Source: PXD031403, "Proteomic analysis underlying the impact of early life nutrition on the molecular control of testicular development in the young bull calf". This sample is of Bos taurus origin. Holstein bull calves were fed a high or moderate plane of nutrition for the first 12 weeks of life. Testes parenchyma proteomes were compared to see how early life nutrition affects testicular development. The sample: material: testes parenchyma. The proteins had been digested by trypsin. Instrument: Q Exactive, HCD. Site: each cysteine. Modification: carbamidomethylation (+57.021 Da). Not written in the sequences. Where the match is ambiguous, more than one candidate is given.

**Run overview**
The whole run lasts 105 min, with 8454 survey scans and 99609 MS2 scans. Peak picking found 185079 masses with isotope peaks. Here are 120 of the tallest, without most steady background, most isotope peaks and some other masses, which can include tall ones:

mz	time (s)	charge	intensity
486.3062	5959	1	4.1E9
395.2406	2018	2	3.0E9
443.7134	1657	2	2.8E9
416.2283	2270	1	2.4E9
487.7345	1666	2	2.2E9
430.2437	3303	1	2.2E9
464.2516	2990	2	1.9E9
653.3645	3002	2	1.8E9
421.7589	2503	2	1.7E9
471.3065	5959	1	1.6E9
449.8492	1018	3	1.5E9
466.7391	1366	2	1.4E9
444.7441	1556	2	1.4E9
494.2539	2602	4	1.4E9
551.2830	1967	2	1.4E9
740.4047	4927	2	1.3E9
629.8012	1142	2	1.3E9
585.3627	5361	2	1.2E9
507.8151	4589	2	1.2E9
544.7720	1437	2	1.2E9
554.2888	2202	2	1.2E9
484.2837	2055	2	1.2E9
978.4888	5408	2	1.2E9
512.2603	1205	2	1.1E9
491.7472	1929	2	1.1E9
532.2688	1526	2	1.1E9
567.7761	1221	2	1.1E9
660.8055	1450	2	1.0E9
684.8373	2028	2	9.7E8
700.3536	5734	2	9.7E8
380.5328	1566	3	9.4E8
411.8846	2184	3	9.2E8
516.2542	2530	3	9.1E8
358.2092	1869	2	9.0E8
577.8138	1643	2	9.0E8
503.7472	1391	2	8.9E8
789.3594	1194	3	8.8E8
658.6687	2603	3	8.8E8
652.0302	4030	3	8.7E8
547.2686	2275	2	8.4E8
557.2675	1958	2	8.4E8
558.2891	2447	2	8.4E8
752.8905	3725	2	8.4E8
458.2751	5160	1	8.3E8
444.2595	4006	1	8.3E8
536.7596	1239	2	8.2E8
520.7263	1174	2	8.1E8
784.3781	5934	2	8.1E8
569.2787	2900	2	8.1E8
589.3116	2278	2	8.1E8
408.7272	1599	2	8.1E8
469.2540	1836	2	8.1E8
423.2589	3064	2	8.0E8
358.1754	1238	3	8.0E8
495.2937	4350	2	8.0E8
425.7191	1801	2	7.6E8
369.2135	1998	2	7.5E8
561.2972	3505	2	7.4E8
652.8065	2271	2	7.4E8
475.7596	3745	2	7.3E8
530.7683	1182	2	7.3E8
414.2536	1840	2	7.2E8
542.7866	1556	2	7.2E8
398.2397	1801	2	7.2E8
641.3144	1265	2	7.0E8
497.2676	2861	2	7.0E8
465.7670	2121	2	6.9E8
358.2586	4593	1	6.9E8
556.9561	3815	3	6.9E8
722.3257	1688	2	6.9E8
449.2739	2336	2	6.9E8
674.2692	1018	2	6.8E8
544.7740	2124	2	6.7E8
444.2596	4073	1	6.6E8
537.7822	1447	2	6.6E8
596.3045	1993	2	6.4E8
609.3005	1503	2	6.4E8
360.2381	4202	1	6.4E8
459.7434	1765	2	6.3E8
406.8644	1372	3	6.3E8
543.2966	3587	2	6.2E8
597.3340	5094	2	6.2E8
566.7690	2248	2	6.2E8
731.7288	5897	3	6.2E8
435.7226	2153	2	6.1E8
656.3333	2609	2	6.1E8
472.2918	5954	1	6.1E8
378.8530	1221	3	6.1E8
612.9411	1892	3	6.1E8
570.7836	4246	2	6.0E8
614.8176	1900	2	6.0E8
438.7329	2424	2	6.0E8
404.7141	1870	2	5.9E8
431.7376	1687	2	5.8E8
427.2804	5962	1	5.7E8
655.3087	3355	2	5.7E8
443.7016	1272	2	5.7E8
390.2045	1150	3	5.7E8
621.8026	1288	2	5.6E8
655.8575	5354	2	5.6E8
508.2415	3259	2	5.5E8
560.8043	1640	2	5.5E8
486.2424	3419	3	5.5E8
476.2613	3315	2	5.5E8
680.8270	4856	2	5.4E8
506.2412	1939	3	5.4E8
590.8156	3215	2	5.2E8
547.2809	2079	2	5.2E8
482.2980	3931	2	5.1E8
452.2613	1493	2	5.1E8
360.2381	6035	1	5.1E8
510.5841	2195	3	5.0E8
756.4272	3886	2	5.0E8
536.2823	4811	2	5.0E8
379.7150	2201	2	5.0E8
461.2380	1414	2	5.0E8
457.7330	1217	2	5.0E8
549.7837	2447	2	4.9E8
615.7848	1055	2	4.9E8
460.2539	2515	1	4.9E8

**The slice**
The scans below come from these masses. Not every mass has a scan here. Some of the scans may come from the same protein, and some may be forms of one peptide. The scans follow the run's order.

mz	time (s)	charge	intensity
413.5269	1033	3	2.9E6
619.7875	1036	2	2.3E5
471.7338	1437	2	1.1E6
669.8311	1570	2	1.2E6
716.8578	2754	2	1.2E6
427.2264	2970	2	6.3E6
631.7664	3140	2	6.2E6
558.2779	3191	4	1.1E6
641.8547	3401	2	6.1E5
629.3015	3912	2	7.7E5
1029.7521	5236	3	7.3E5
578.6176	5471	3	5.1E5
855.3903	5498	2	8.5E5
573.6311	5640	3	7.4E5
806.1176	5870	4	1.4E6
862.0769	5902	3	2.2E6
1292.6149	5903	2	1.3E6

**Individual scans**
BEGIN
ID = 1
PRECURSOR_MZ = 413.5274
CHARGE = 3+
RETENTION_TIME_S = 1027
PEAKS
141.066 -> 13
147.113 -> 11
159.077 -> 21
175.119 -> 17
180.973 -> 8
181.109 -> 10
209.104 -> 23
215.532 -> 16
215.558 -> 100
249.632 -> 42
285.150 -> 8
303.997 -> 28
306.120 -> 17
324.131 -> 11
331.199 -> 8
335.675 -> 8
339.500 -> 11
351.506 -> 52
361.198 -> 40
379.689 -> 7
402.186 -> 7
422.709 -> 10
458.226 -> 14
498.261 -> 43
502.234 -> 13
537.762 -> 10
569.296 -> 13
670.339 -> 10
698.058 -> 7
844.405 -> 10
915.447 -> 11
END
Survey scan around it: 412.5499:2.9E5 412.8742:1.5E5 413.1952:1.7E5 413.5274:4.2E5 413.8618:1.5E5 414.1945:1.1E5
Suggested sequence: GEHASSTAHWR, probability 99%
Protein: Aminopeptidase (ERAP1, A0AAA9S835)
Identified fragments: 351.506 y9^3, 498.261 y3, 249.632 y3^2, 361.198 y2, 209.104 internal-HA, 159.077 a2, 175.119 y1, 306.120 b3-18, 458.226 y8^2, 569.296 y4, 324.131 b3, 915.447 y8, 844.405 y7, 670.339 y5, 181.109 internal-HA-28, 422.709 y7^2, 335.675 y5^2, 285.150 y4^2

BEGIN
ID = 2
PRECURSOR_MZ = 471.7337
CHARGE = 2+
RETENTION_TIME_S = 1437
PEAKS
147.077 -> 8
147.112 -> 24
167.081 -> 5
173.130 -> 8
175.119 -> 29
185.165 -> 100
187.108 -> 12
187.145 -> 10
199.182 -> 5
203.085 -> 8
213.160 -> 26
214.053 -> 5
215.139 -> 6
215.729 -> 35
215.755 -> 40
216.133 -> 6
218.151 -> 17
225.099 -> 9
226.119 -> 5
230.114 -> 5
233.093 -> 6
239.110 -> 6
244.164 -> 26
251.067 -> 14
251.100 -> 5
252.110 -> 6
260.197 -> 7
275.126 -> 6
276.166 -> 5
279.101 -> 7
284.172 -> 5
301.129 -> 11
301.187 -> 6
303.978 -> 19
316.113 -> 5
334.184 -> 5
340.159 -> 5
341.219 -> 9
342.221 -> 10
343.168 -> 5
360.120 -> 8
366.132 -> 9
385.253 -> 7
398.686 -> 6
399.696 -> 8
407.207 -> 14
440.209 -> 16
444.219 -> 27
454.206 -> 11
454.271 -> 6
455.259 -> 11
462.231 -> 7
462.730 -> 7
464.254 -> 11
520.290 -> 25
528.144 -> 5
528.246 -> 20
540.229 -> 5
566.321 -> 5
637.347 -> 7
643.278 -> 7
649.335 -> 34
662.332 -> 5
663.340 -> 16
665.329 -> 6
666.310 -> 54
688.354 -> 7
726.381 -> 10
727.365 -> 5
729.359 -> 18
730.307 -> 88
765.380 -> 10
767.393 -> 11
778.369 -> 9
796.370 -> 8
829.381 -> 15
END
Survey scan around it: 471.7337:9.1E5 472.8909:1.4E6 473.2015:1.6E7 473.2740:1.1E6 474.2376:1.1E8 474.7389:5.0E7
Suggested sequence: LVSDYM[Oxidation]AK, probability 99%
Protein: Alcohol dehydrogenase 6 (class V) (ADH6, A0ABI0P400)
Identified fragments: 185.165 a2, 730.307 y6, 666.310 y6-64, 213.160 b2, 147.112 y1, 528.246 y4, 218.151 y2, 829.381 y7, 464.254 y4-64, 765.380 y7-64, 366.132 internal-SDY, 796.370 b7, 462.730 parent-18^2, 643.278 y5, 301.187 y3-64

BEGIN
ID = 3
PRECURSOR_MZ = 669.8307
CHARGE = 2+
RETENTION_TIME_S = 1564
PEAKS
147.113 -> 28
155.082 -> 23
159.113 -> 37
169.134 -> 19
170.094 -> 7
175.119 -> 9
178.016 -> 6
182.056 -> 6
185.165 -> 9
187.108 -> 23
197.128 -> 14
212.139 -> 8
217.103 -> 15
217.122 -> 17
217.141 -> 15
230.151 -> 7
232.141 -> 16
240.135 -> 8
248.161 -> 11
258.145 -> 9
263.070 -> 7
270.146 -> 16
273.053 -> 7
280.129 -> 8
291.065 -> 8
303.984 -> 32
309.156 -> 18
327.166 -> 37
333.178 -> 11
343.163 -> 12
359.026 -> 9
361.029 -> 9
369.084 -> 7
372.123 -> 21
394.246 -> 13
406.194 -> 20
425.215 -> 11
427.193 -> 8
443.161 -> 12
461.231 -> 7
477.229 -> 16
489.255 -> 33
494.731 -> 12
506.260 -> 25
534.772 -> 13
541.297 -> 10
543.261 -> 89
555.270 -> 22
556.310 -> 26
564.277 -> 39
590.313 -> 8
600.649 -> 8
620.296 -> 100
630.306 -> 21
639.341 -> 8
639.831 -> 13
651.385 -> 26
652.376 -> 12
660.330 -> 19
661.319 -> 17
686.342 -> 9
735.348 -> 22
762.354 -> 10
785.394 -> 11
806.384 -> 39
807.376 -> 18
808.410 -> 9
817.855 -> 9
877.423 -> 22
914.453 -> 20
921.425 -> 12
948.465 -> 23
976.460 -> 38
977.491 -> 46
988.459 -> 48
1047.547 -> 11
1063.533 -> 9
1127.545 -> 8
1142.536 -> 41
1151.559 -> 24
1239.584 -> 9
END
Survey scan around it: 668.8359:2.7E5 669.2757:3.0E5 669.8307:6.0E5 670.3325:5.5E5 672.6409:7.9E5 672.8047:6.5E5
Suggested sequence: VPGPPETAEQGEK, probability 99%
Protein: Pseudouridylate synthase 7 homolog (PUS7, Q08DI8)
Identified fragments: 620.296 y12^2, 543.261 y10^2, 988.459 y9, 1142.536 y11, 147.113 y1, 660.330 b7-18, 169.134 a2, 661.319 y6, 197.128 b2, 494.731 y9^2, 333.178 y3, 762.354 y7, 1239.584 y12, 258.145 y2-18, 461.231 y4

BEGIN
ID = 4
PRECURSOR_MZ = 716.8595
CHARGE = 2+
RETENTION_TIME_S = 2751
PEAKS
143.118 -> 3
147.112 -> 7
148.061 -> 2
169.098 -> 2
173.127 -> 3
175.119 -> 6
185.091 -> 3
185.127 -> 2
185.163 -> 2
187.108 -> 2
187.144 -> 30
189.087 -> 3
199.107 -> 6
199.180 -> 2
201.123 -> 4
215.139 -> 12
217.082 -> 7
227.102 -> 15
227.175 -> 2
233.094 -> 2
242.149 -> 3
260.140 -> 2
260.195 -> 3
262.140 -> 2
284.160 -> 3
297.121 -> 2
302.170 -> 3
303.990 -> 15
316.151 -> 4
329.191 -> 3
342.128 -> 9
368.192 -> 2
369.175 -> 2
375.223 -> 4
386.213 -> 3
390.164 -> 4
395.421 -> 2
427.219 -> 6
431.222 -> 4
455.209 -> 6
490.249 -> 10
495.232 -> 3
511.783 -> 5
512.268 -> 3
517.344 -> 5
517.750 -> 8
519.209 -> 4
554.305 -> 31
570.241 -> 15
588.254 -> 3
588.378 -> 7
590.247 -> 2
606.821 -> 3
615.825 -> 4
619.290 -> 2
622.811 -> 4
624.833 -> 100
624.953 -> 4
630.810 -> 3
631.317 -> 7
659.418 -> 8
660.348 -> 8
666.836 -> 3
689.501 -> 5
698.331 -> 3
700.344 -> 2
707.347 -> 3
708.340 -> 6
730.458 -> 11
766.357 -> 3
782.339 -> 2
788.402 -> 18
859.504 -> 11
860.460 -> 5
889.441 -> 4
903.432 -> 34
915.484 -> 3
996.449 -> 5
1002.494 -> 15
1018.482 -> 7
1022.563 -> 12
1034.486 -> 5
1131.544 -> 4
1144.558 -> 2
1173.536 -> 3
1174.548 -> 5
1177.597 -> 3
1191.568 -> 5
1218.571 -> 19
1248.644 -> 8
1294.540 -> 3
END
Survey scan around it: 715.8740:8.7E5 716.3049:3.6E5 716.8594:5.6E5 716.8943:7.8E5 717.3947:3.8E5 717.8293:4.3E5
Suggested sequence: TLSEVDYAPAGPGR, probability 99%
Protein: Phosphatidylinositol 3,4,5-trisphosphate 5-phosphatase 2 (INPPL1, E1BBJ7)
Identified fragments: 903.432 y9, 554.305 y6, 187.144 a2, 1218.571 y12, 788.402 y8, 1002.494 y10, 215.139 b2, 708.340 parent-17^2, 175.119 y1, 1131.544 y11, 316.151 internal-SEV, 329.191 y3, 512.268 b5-18, 284.160 b3-18, 302.170 b3, 386.213 y4

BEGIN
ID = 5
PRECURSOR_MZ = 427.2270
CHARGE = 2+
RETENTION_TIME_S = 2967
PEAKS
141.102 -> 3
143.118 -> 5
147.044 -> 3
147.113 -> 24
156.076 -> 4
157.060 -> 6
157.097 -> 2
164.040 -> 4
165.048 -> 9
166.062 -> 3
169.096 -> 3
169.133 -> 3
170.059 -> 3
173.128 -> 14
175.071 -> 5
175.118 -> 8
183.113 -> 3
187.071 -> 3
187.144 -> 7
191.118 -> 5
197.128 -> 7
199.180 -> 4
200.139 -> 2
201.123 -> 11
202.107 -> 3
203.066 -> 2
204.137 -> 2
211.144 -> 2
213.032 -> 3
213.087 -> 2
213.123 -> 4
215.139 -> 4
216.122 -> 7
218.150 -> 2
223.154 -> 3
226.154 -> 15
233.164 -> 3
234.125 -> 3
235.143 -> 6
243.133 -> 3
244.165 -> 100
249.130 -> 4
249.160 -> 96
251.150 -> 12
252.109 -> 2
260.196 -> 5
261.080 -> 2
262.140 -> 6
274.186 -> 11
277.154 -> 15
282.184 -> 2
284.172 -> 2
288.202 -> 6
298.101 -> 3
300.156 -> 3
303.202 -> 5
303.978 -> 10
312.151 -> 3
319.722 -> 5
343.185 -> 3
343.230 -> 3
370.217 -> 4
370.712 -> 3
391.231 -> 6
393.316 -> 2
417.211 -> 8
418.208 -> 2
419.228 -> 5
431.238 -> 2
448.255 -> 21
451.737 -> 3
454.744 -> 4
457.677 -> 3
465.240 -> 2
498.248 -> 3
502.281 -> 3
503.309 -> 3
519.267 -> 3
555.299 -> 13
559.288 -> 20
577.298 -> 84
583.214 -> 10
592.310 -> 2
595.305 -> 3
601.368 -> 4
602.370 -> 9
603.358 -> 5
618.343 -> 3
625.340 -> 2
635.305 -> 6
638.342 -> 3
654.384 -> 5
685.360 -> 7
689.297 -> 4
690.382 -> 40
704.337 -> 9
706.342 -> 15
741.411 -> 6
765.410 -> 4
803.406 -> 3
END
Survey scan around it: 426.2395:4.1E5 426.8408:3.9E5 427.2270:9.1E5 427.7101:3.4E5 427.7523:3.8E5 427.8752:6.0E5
Suggested sequence: YLEGFPK, probability 99%
Protein: Small ribosomal subunit protein mS31 (MRPS31, P82925)
Identified fragments: 244.165 y2, 249.160 a2, 577.298 y5, 690.382 y6, 147.113 y1, 448.255 y4, 559.288 y5-18, 226.154 y2-18, 277.154 b2, 391.231 y3, 215.139 internal-LE-28, 243.133 internal-LE, 300.156 internal-LEG, 187.071 internal-EG

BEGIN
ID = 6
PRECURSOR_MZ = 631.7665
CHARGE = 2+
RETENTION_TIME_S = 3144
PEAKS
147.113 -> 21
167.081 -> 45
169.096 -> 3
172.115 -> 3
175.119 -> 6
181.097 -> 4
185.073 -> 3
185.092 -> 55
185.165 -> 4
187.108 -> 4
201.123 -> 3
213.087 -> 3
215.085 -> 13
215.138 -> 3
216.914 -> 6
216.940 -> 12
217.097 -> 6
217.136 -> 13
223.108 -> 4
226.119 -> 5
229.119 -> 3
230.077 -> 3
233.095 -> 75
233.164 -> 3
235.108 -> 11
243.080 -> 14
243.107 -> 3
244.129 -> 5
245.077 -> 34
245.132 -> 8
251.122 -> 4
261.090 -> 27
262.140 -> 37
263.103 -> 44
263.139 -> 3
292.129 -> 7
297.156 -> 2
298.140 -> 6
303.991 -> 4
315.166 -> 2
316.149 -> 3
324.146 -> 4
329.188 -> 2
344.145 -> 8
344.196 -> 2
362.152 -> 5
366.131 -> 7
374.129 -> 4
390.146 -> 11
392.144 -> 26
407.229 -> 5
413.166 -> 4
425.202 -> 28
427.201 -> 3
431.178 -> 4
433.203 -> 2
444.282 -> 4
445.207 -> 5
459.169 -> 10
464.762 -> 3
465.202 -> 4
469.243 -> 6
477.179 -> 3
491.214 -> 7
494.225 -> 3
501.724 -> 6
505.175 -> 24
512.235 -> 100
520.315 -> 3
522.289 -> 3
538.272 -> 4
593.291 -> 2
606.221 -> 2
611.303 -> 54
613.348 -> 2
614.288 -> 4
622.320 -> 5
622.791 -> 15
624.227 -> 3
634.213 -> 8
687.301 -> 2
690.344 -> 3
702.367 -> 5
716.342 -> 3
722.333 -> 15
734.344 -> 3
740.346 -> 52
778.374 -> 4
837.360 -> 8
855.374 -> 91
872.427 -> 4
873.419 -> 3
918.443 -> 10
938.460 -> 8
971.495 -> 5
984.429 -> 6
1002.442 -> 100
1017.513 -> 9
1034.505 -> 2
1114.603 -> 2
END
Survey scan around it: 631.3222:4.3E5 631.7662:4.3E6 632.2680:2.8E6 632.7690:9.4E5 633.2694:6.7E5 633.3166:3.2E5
Suggested sequence: EMFDEVSYDK, probability 99%
Protein: Aminopeptidase (ERAP1, A0AAA9S835)
Identified fragments: 1002.442 y8, 512.235 y4, 855.374 y7, 233.095 a2, 611.303 y5, 740.346 y6, 263.103 internal-FD, 262.140 y2, 245.077 internal-DE, 425.202 y3, 261.090 b2, 392.144 internal-FDE, 505.175 b4-18, 147.113 y1, 722.333 y6-18, 243.080 b2-18, 390.146 b3-18, 235.108 internal-FD-28, 634.213 b5-18, 837.360 y7-18, 344.145 internal-DEV, 491.214 internal-FDEV, 366.131 internal-SYD, 984.429 y8-18, 501.724 y8^2, 298.140 internal-EVS-18, 244.129 y2-18, 187.108 internal-VS, 431.178 internal-DEVS, 201.123 internal-EV-28, 494.225 y4-18, 316.149 internal-EVS, 229.119 internal-EV, 169.096 internal-VS-18, 593.291 y5-18

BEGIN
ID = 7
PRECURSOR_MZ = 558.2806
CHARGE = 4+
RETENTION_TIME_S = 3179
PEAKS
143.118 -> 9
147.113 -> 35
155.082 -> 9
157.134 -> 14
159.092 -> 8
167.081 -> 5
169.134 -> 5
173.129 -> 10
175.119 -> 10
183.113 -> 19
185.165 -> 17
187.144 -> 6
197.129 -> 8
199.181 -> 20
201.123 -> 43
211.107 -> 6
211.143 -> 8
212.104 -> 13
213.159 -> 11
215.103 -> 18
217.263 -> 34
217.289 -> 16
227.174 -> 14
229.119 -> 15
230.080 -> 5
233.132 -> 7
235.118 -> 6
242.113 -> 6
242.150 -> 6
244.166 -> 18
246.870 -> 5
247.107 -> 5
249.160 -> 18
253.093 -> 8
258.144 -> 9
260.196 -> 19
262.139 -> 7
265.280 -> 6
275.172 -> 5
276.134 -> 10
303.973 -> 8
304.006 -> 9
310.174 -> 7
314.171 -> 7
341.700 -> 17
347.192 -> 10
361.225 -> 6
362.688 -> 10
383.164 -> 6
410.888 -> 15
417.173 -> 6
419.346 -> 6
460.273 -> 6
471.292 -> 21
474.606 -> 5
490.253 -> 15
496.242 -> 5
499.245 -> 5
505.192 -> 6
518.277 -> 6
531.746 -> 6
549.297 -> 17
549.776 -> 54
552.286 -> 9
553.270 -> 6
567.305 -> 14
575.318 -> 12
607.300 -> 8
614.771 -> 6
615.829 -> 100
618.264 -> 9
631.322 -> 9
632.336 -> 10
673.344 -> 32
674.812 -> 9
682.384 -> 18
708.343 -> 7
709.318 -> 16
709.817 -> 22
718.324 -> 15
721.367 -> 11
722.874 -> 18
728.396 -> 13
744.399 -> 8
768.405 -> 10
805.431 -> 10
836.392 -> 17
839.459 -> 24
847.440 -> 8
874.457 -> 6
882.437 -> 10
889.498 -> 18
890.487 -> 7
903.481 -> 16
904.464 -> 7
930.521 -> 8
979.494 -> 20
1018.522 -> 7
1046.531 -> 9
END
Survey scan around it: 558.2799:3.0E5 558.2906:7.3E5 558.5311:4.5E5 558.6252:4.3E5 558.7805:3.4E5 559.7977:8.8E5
Suggested sequence: SSHAICNAQHELSLPNPVQK, probability 90%
Protein: G kinase-anchoring protein 1 (GKAP1, Q32LE2)
Identified fragments: 147.113 y1, 709.817 b13-17^2, 471.292 y4, 682.384 y6, 341.700 y6^2, 709.318 b13-18^2, 718.324 b13^2, 674.812 b12^2, 258.144 y2-17, 618.264 b11^2, 383.164 b4, 496.242 b5, 275.172 y2

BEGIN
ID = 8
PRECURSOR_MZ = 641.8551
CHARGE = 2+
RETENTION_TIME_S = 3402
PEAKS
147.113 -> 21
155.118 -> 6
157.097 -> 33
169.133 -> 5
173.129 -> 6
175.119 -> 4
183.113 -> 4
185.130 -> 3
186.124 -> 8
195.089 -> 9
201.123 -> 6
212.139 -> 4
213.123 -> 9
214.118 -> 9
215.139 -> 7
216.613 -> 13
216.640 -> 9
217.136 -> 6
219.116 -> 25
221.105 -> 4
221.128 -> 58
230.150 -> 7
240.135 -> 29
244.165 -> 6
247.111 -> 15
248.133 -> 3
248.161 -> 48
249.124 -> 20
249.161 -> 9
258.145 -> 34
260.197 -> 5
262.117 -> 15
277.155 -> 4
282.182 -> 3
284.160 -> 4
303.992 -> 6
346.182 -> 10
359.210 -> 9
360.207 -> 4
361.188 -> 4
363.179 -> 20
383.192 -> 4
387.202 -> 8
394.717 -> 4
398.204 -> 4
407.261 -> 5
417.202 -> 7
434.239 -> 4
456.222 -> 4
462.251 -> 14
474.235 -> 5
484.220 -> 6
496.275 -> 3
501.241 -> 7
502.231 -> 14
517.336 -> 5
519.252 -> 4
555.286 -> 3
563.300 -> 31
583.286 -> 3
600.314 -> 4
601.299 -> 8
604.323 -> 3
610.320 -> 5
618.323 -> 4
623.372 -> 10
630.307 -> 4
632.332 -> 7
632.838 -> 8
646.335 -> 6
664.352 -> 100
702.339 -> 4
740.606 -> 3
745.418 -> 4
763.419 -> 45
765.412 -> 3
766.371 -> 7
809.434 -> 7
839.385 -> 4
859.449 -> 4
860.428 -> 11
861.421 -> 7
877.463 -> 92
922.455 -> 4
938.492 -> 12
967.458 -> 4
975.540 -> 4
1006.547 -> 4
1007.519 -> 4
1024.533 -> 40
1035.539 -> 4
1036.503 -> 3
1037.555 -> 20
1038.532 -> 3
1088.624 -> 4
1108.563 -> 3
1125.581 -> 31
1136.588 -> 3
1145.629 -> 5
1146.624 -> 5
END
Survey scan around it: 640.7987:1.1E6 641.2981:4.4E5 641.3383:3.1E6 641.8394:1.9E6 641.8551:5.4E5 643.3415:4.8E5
Suggested sequence: HGLTELDVGITK, probability 90%
Protein: Pseudouridylate synthase 7 homolog (PUS7, Q08DI8)
Identified fragments: 248.161 y2, 147.113 y1, 195.089 b2, 632.838 parent-18^2, 230.150 y2-18, 766.371 b7, 1146.624 y11 13C, 1145.629 y11, 517.336 y5, 922.455 b9, 975.540 y9, 1088.624 y10, 1035.539 b10, 1136.588 b11

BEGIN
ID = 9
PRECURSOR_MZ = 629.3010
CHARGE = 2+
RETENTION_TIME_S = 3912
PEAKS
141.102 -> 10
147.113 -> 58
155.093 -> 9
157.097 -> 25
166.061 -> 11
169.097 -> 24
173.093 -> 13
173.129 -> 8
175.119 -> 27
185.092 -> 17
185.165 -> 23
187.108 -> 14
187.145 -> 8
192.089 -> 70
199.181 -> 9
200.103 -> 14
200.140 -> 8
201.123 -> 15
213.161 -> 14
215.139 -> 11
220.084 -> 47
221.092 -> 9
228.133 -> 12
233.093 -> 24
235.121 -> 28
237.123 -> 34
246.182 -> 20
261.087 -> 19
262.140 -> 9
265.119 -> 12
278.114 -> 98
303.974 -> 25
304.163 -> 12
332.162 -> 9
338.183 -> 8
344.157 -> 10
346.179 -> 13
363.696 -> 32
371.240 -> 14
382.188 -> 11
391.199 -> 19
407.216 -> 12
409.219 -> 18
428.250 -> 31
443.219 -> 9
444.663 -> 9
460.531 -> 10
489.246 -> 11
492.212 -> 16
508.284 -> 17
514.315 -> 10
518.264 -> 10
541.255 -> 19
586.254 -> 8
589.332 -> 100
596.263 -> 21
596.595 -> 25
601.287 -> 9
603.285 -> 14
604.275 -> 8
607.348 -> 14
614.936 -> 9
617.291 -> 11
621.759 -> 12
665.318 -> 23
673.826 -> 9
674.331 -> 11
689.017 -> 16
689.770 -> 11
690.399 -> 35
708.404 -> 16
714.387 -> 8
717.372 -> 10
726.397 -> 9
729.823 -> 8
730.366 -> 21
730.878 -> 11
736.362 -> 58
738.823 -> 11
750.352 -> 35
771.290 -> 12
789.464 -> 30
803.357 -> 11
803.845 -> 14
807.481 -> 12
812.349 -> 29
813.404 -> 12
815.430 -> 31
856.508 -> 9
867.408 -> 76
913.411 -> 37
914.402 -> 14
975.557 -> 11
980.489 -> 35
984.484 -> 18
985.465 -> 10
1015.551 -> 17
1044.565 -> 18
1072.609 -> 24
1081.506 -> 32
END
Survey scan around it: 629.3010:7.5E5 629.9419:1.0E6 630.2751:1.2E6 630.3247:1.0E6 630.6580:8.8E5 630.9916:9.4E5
Suggested sequence: YNIMAFNAADK, probability 99%
Protein: General transcription factor IIF subunit 1 (GTF2F1, Q5EA53)
Identified fragments: 278.114 b2, 867.408 y8, 147.113 y1, 736.362 y7, 980.489 y9, 665.318 y6, 391.199 b3, 261.087 b2-17, 518.264 y5, 262.140 y2

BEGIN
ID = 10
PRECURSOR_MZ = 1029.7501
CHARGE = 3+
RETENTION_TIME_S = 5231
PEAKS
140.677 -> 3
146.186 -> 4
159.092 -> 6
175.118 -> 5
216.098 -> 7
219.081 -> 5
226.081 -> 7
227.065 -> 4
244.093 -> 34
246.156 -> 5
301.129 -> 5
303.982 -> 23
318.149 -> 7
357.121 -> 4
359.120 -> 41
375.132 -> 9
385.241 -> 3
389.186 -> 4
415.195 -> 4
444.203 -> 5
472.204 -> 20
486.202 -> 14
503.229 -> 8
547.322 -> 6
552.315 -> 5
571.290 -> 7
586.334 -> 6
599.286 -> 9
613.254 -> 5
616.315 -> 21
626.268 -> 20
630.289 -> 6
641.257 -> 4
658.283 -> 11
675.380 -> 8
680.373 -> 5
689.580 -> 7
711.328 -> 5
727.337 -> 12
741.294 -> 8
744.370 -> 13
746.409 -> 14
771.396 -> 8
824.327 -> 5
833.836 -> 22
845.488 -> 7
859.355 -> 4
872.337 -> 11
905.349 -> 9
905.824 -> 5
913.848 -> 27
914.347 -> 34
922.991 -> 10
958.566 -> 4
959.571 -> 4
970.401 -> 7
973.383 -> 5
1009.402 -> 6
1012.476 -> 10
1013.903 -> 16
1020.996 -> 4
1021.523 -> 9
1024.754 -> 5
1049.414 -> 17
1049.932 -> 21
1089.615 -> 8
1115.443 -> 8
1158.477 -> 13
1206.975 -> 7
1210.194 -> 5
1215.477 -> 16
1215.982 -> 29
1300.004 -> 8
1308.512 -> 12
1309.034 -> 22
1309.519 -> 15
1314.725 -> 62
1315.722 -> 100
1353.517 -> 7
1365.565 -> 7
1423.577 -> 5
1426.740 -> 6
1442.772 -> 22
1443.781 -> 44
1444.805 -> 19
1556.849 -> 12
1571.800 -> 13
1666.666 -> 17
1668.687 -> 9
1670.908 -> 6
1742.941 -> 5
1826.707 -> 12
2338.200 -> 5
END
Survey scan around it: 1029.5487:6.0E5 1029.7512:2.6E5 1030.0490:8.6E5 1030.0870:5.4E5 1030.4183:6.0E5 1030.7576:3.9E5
Suggested sequence: NEDLWNSMASICPTDDTQHMDGFCSR, probability 99%
Protein: Aminopeptidase (ERAP1, A0AAA9S835)
Identified fragments: 359.120 b3, 244.093 b2, 914.347 y15^2 13C, 1215.982 y21^2 13C, 913.848 y15^2, 833.836 y14^2, 472.204 b4, 626.268 y5, 1666.666 y14, 1049.414 y18^2, 1013.903 y17^2, 1215.477 y21^2, 1158.477 y20^2, 1826.707 y15, 1308.512 y22^2, 658.283 b5, 872.337 y7, 905.349 y15-17^2, 741.294 y6, 1300.004 y22-17^2, 216.098 a2, 970.401 y16^2, 226.081 b2-18, 1206.975 y21-17^2, 1353.517 y11, 1009.402 y8, 159.092 imm W, 630.289 a5, 175.118 y1, 973.383 b8-17, 227.065 b2-17, 859.355 b7, 641.257 b5-17, 415.195 internal-DLW
Further peaks fit a co-eluting peptide: VAM[Oxidation]ANIQPQMLVAGATSIAR, 2+, precursor 1029.55. Ions: 246.156 y2, 318.149 b3, 389.186 b4, 503.229 b5, 547.322 y5, 616.315 b6, 675.380 y7, 744.370 b7, 845.488 y9, 958.566 y10, 1089.615 y11, 1314.725 y13, 1442.772 y14

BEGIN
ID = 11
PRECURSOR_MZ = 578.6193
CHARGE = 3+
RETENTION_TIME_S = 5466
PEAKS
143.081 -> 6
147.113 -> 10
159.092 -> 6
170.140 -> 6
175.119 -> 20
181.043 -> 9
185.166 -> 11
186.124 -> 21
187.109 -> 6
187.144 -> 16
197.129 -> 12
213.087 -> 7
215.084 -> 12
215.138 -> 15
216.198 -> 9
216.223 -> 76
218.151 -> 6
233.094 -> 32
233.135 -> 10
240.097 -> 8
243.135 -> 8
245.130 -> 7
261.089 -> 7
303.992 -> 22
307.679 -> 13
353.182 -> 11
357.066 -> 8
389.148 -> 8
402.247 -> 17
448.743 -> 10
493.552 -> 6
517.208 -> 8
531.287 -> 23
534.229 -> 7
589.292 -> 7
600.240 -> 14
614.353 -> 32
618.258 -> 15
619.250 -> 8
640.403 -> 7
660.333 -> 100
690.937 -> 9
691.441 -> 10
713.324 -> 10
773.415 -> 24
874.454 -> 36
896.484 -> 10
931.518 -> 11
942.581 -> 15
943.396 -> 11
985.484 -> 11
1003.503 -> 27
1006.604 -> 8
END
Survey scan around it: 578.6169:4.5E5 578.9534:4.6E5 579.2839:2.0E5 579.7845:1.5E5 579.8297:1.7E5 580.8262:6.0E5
Suggested sequence: CVQ[Deamidated]QTIETIEENIR, probability 75%; or CVQQ[Deamidated]TIETIEENIR, probability 5%
Protein: Aminopeptidase (ERAP1, A0AAA9S835), if the peptide is right
Identified fragments (top candidate): 660.333 y5, 874.454 y7, 1003.503 y8, 773.415 y6, 531.287 y4, 175.119 y1, 402.247 y3, 618.258 b5, 600.240 b5-18, 985.484 y8-18, 713.324 b6-18, 389.148 b3, 517.208 b4

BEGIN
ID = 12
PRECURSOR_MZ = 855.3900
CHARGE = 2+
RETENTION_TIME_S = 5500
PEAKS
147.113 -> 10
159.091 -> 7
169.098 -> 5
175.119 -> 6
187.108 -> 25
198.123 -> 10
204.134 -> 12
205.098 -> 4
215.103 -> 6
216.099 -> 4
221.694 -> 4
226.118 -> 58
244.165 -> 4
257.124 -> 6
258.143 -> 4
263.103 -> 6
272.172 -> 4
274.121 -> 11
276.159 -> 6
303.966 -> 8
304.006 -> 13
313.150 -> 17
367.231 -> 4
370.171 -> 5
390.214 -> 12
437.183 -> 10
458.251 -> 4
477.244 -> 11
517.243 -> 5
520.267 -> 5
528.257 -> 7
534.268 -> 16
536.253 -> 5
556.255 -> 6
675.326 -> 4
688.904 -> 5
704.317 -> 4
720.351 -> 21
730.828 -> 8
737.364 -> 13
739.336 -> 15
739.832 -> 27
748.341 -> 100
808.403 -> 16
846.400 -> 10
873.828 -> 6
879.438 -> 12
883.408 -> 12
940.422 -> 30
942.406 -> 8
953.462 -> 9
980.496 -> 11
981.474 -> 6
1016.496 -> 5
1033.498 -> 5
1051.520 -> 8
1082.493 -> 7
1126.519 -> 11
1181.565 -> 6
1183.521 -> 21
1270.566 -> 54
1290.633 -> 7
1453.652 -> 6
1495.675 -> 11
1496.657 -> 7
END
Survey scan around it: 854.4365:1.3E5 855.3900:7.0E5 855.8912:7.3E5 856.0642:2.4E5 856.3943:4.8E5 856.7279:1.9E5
Suggested sequence: DVPQSGWGYWGSWGK, probability 99%
Protein: Protein FAM114A2 (FAM114A1, Q2T9N1)
Identified fragments: 748.341 y13^2, 226.118 internal-PQ, 1270.566 y11, 739.832 y13-17^2, 187.108 a2, 720.351 y6, 1183.521 y10, 313.150 internal-PQS, 534.268 y5, 739.336 y13-18^2, 204.134 y2, 883.408 y7, 390.214 y3, 1495.675 y13, 1126.519 y9, 477.244 y4, 198.123 internal-PQ-28, 147.113 y1, 159.091 imm W, 556.255 internal-PQSGW, 215.103 b2, 370.171 internal-PQSG, 517.243 y5-17, 216.099 internal-QS
Further peaks fit a co-eluting peptide: LCYVALDFEQEM[Oxidation]ATAASSSSLEK, 3+, precursor 856.06. Ions: 274.121 b2, 437.183 b3, 536.253 b4, 737.364 y7, 808.403 y8, 879.438 y9, 980.496 y10, 1051.520 y11

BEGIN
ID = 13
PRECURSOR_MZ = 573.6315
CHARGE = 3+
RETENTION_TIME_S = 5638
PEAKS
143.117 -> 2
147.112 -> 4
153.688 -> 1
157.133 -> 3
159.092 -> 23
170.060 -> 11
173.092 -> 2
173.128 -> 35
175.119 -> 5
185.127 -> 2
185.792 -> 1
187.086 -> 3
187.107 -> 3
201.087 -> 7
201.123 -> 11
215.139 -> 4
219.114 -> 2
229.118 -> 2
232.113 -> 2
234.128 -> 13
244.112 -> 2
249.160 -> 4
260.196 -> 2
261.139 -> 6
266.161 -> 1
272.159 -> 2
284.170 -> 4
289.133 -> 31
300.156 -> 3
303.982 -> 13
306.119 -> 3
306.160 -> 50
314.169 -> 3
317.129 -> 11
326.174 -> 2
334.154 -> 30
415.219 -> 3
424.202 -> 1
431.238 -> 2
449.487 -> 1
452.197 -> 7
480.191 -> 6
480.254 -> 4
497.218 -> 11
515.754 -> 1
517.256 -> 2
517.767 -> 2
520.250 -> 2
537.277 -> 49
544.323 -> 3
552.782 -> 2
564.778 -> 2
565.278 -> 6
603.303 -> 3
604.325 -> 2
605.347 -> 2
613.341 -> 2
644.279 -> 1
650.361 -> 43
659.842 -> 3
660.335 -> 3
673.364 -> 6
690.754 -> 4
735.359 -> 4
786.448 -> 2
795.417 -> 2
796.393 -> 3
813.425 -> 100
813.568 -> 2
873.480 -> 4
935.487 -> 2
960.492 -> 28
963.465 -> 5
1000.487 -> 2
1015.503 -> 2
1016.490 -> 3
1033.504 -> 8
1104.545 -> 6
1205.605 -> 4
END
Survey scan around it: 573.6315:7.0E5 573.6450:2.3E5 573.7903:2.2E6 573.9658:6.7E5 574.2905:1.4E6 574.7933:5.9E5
Suggested sequence: SLAELTACSIELFHK, probability 99%
Protein: Protein FAM114A2 (FAM114A1, Q2T9N1)
Identified fragments: 173.128 a2, 201.123 b2, 1033.504 y8, 1104.545 y9, 673.364 y5, 873.480 y7, 1205.605 y10, 284.170 y2, 147.112 y1, 659.842 y11^2, 544.323 y4, 1016.490 y8-17, 603.303 y10^2, 517.256 y8^2, 552.782 y9^2, 431.238 y3, 786.448 y6, 1015.503 y8-18, 272.159 b3, 266.161 y2-18
Further peaks fit a co-eluting peptide: WFYIGSAFR, 2+, precursor 573.79. Ions: 175.119 y1, 334.154 b2, 480.254 y4, 497.218 b3, 537.277 y5, 650.361 y6, 813.425 y7, 960.492 y8

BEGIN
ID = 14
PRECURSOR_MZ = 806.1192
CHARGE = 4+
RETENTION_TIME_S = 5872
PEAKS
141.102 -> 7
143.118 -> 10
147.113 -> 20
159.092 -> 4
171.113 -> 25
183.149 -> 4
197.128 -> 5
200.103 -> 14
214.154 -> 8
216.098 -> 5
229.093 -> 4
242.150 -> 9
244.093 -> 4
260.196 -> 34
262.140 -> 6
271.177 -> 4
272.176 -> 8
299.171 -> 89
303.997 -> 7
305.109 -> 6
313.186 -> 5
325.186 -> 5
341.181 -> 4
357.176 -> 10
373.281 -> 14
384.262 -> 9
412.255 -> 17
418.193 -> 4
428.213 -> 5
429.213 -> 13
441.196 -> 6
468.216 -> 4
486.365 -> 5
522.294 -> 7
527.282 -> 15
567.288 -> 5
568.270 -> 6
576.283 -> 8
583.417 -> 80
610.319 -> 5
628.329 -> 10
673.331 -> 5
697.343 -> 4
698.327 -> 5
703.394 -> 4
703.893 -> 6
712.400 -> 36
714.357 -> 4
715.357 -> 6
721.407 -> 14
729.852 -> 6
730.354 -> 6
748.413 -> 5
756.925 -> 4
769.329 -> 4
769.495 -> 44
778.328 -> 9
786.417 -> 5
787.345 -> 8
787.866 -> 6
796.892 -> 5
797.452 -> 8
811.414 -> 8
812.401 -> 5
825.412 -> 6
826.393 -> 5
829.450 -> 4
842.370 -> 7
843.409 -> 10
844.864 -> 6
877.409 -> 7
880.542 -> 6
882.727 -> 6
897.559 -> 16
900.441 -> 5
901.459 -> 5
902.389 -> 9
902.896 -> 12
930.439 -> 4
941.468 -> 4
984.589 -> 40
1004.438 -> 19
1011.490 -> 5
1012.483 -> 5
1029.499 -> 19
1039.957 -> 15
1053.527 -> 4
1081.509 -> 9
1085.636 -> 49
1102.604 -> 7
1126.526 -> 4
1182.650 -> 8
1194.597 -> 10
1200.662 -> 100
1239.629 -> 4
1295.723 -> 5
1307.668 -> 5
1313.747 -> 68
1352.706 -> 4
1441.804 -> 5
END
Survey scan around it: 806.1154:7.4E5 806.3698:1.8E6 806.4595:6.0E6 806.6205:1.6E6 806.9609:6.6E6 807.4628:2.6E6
Suggested sequence: LWEFPINNEAGFDDDGSEFHEHIFLDK, probability 90%
Protein: Small ribosomal subunit protein mS31 (MRPS31, P82925)
Identified fragments: 147.113 y1, 1004.438 y17^2, 1039.957 y18^2, 429.213 b3, 902.896 y15^2 13C, 902.389 y15^2, 272.176 a2, 576.283 b4, 522.294 y4, 730.354 y12^2 13C, 729.852 y12^2, 262.140 y2, 882.727 y23^3, 673.331 b5, 786.417 b6, 1126.526 b9-17, 159.092 imm W
Further peaks fit a co-eluting peptide: VAQLDTSQWPLLLK, 2+, precursor 806.46. Ions: 171.113 b2, 260.196 y2, 299.171 b3, 373.281 y3, 412.255 b4, 486.365 y4, 527.282 b5, 583.417 y5, 628.329 b6, 715.357 b7, 769.495 y6, 897.559 y7, 984.589 y8, 1029.499 b9, 1085.636 y9, 1200.662 y10, 1239.629 b11, 1313.747 y11, 1441.804 y12

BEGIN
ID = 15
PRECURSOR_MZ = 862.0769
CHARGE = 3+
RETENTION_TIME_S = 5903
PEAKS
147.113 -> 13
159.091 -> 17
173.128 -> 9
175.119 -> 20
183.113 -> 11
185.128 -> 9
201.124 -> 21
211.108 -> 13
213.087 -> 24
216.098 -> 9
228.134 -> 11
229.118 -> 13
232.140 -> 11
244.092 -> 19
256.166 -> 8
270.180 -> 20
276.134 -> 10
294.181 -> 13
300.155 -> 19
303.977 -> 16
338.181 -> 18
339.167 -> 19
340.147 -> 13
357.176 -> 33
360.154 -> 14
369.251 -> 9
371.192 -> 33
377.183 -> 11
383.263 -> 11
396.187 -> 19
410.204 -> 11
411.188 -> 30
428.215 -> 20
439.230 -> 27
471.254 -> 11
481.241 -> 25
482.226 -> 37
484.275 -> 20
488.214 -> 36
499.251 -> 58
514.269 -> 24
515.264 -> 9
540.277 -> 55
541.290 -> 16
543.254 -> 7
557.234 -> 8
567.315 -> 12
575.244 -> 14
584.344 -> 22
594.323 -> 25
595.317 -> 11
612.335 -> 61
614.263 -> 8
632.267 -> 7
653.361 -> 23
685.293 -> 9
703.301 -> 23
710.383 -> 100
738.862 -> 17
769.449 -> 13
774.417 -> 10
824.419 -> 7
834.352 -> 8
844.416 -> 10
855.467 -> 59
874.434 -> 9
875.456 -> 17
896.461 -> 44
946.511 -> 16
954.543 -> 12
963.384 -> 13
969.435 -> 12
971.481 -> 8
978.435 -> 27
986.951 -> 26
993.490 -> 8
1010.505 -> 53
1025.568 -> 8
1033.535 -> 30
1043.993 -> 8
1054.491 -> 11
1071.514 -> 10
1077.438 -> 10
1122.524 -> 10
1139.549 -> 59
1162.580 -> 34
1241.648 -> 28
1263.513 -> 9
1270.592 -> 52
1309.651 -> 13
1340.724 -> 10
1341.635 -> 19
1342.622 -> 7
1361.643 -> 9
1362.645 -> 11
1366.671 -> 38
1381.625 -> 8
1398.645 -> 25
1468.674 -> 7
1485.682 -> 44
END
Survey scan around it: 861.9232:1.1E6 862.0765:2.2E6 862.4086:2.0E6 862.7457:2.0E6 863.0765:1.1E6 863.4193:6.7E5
Suggested sequence: QDLAAIPDFQSGAMENWGLTTYR, probability 99%
Protein: Aminopeptidase (ERAP1, A0AAA9S835)
Identified fragments: 710.383 y6, 612.335 b6, 1139.549 y9, 499.251 b5, 540.277 y4, 1010.505 y8, 1270.592 y10, 896.461 y7, 1485.682 y13, 482.226 b5-17, 488.214 internal-PDFQ, 357.176 b3, 371.192 internal-DLAA, 411.188 b4-17, 439.230 y3, 978.435 y17-17^2, 986.951 y17^2, 481.241 b5-18, 1398.645 y12, 594.323 b6-18, 213.087 internal-PD, 653.361 y5, 584.344 a6, 201.124 internal-DL-28, 175.119 y1, 428.215 b4, 300.155 internal-DLA, 339.167 b3-18, 244.092 b2, 1341.635 y11, 338.181 y2, 159.091 imm W, 360.154 internal-PDF, 575.244 internal-PDFQS, 340.147 b3-17, 229.118 internal-DL, 471.254 a5, 410.204 b4-18, 1122.524 y9-17, 276.134 internal-FQ, 369.251 internal-LAAI, 185.128 internal-LA, 216.098 a2, 256.166 internal-LAA, 1381.625 y12-17, 971.481 b9, 632.267 internal-PDFQSG, 824.419 b8

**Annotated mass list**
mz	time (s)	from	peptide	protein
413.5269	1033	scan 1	GEHASSTAHWR	ERAP1
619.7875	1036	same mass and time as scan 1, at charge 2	GEHASSTAHWR	ERAP1
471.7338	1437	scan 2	LVSDYM[Oxidation]AK	ADH6
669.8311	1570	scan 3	VPGPPETAEQGEK	PUS7
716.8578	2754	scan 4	TLSEVDYAPAGPGR	INPPL1
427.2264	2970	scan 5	YLEGFPK	MRPS31
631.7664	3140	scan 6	EMFDEVSYDK	ERAP1
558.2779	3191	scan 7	SSHAICNAQHELSLPNPVQK	GKAP1
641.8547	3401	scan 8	HGLTELDVGITK	PUS7
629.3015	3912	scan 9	YNIMAFNAADK	GTF2F1
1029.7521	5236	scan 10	NEDLWNSMASICPTDDTQHMDGFCSR	ERAP1
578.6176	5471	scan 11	CVQ[Deamidated]QTIETIEENIR (uncertain)	ERAP1, if the peptide is right
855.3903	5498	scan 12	DVPQSGWGYWGSWGK	FAM114A1
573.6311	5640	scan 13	SLAELTACSIELFHK	FAM114A1
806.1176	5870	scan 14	LWEFPINNEAGFDDDGSEFHEHIFLDK	MRPS31
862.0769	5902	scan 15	QDLAAIPDFQSGAMENWGLTTYR	ERAP1
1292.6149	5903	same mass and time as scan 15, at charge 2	QDLAAIPDFQSGAMENWGLTTYR	ERAP1

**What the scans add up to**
- Scans 1, 6, 10 and 15: 4 peptides of Aminopeptidase (ERAP1, A0AAA9S835). These scans cover residues 317-339, 442-451 and 486-522 of its 952 residues. Scan 11 may belong here too.
- Scans 3 and 8: 2 peptides of Pseudouridylate synthase 7 homolog (PUS7, Q08DI8). These scans cover residues 58-70 and 105-116 of its 659 residues.
- Scans 5 and 14: 2 peptides of Small ribosomal subunit protein mS31 (MRPS31, P82925). These scans cover residues 301-334 of its 386 residues.
- Scans 12 and 13: 2 peptides of Protein FAM114A2 (FAM114A1, Q2T9N1). These scans cover residues 82-96 and 387-401 of its 500 residues.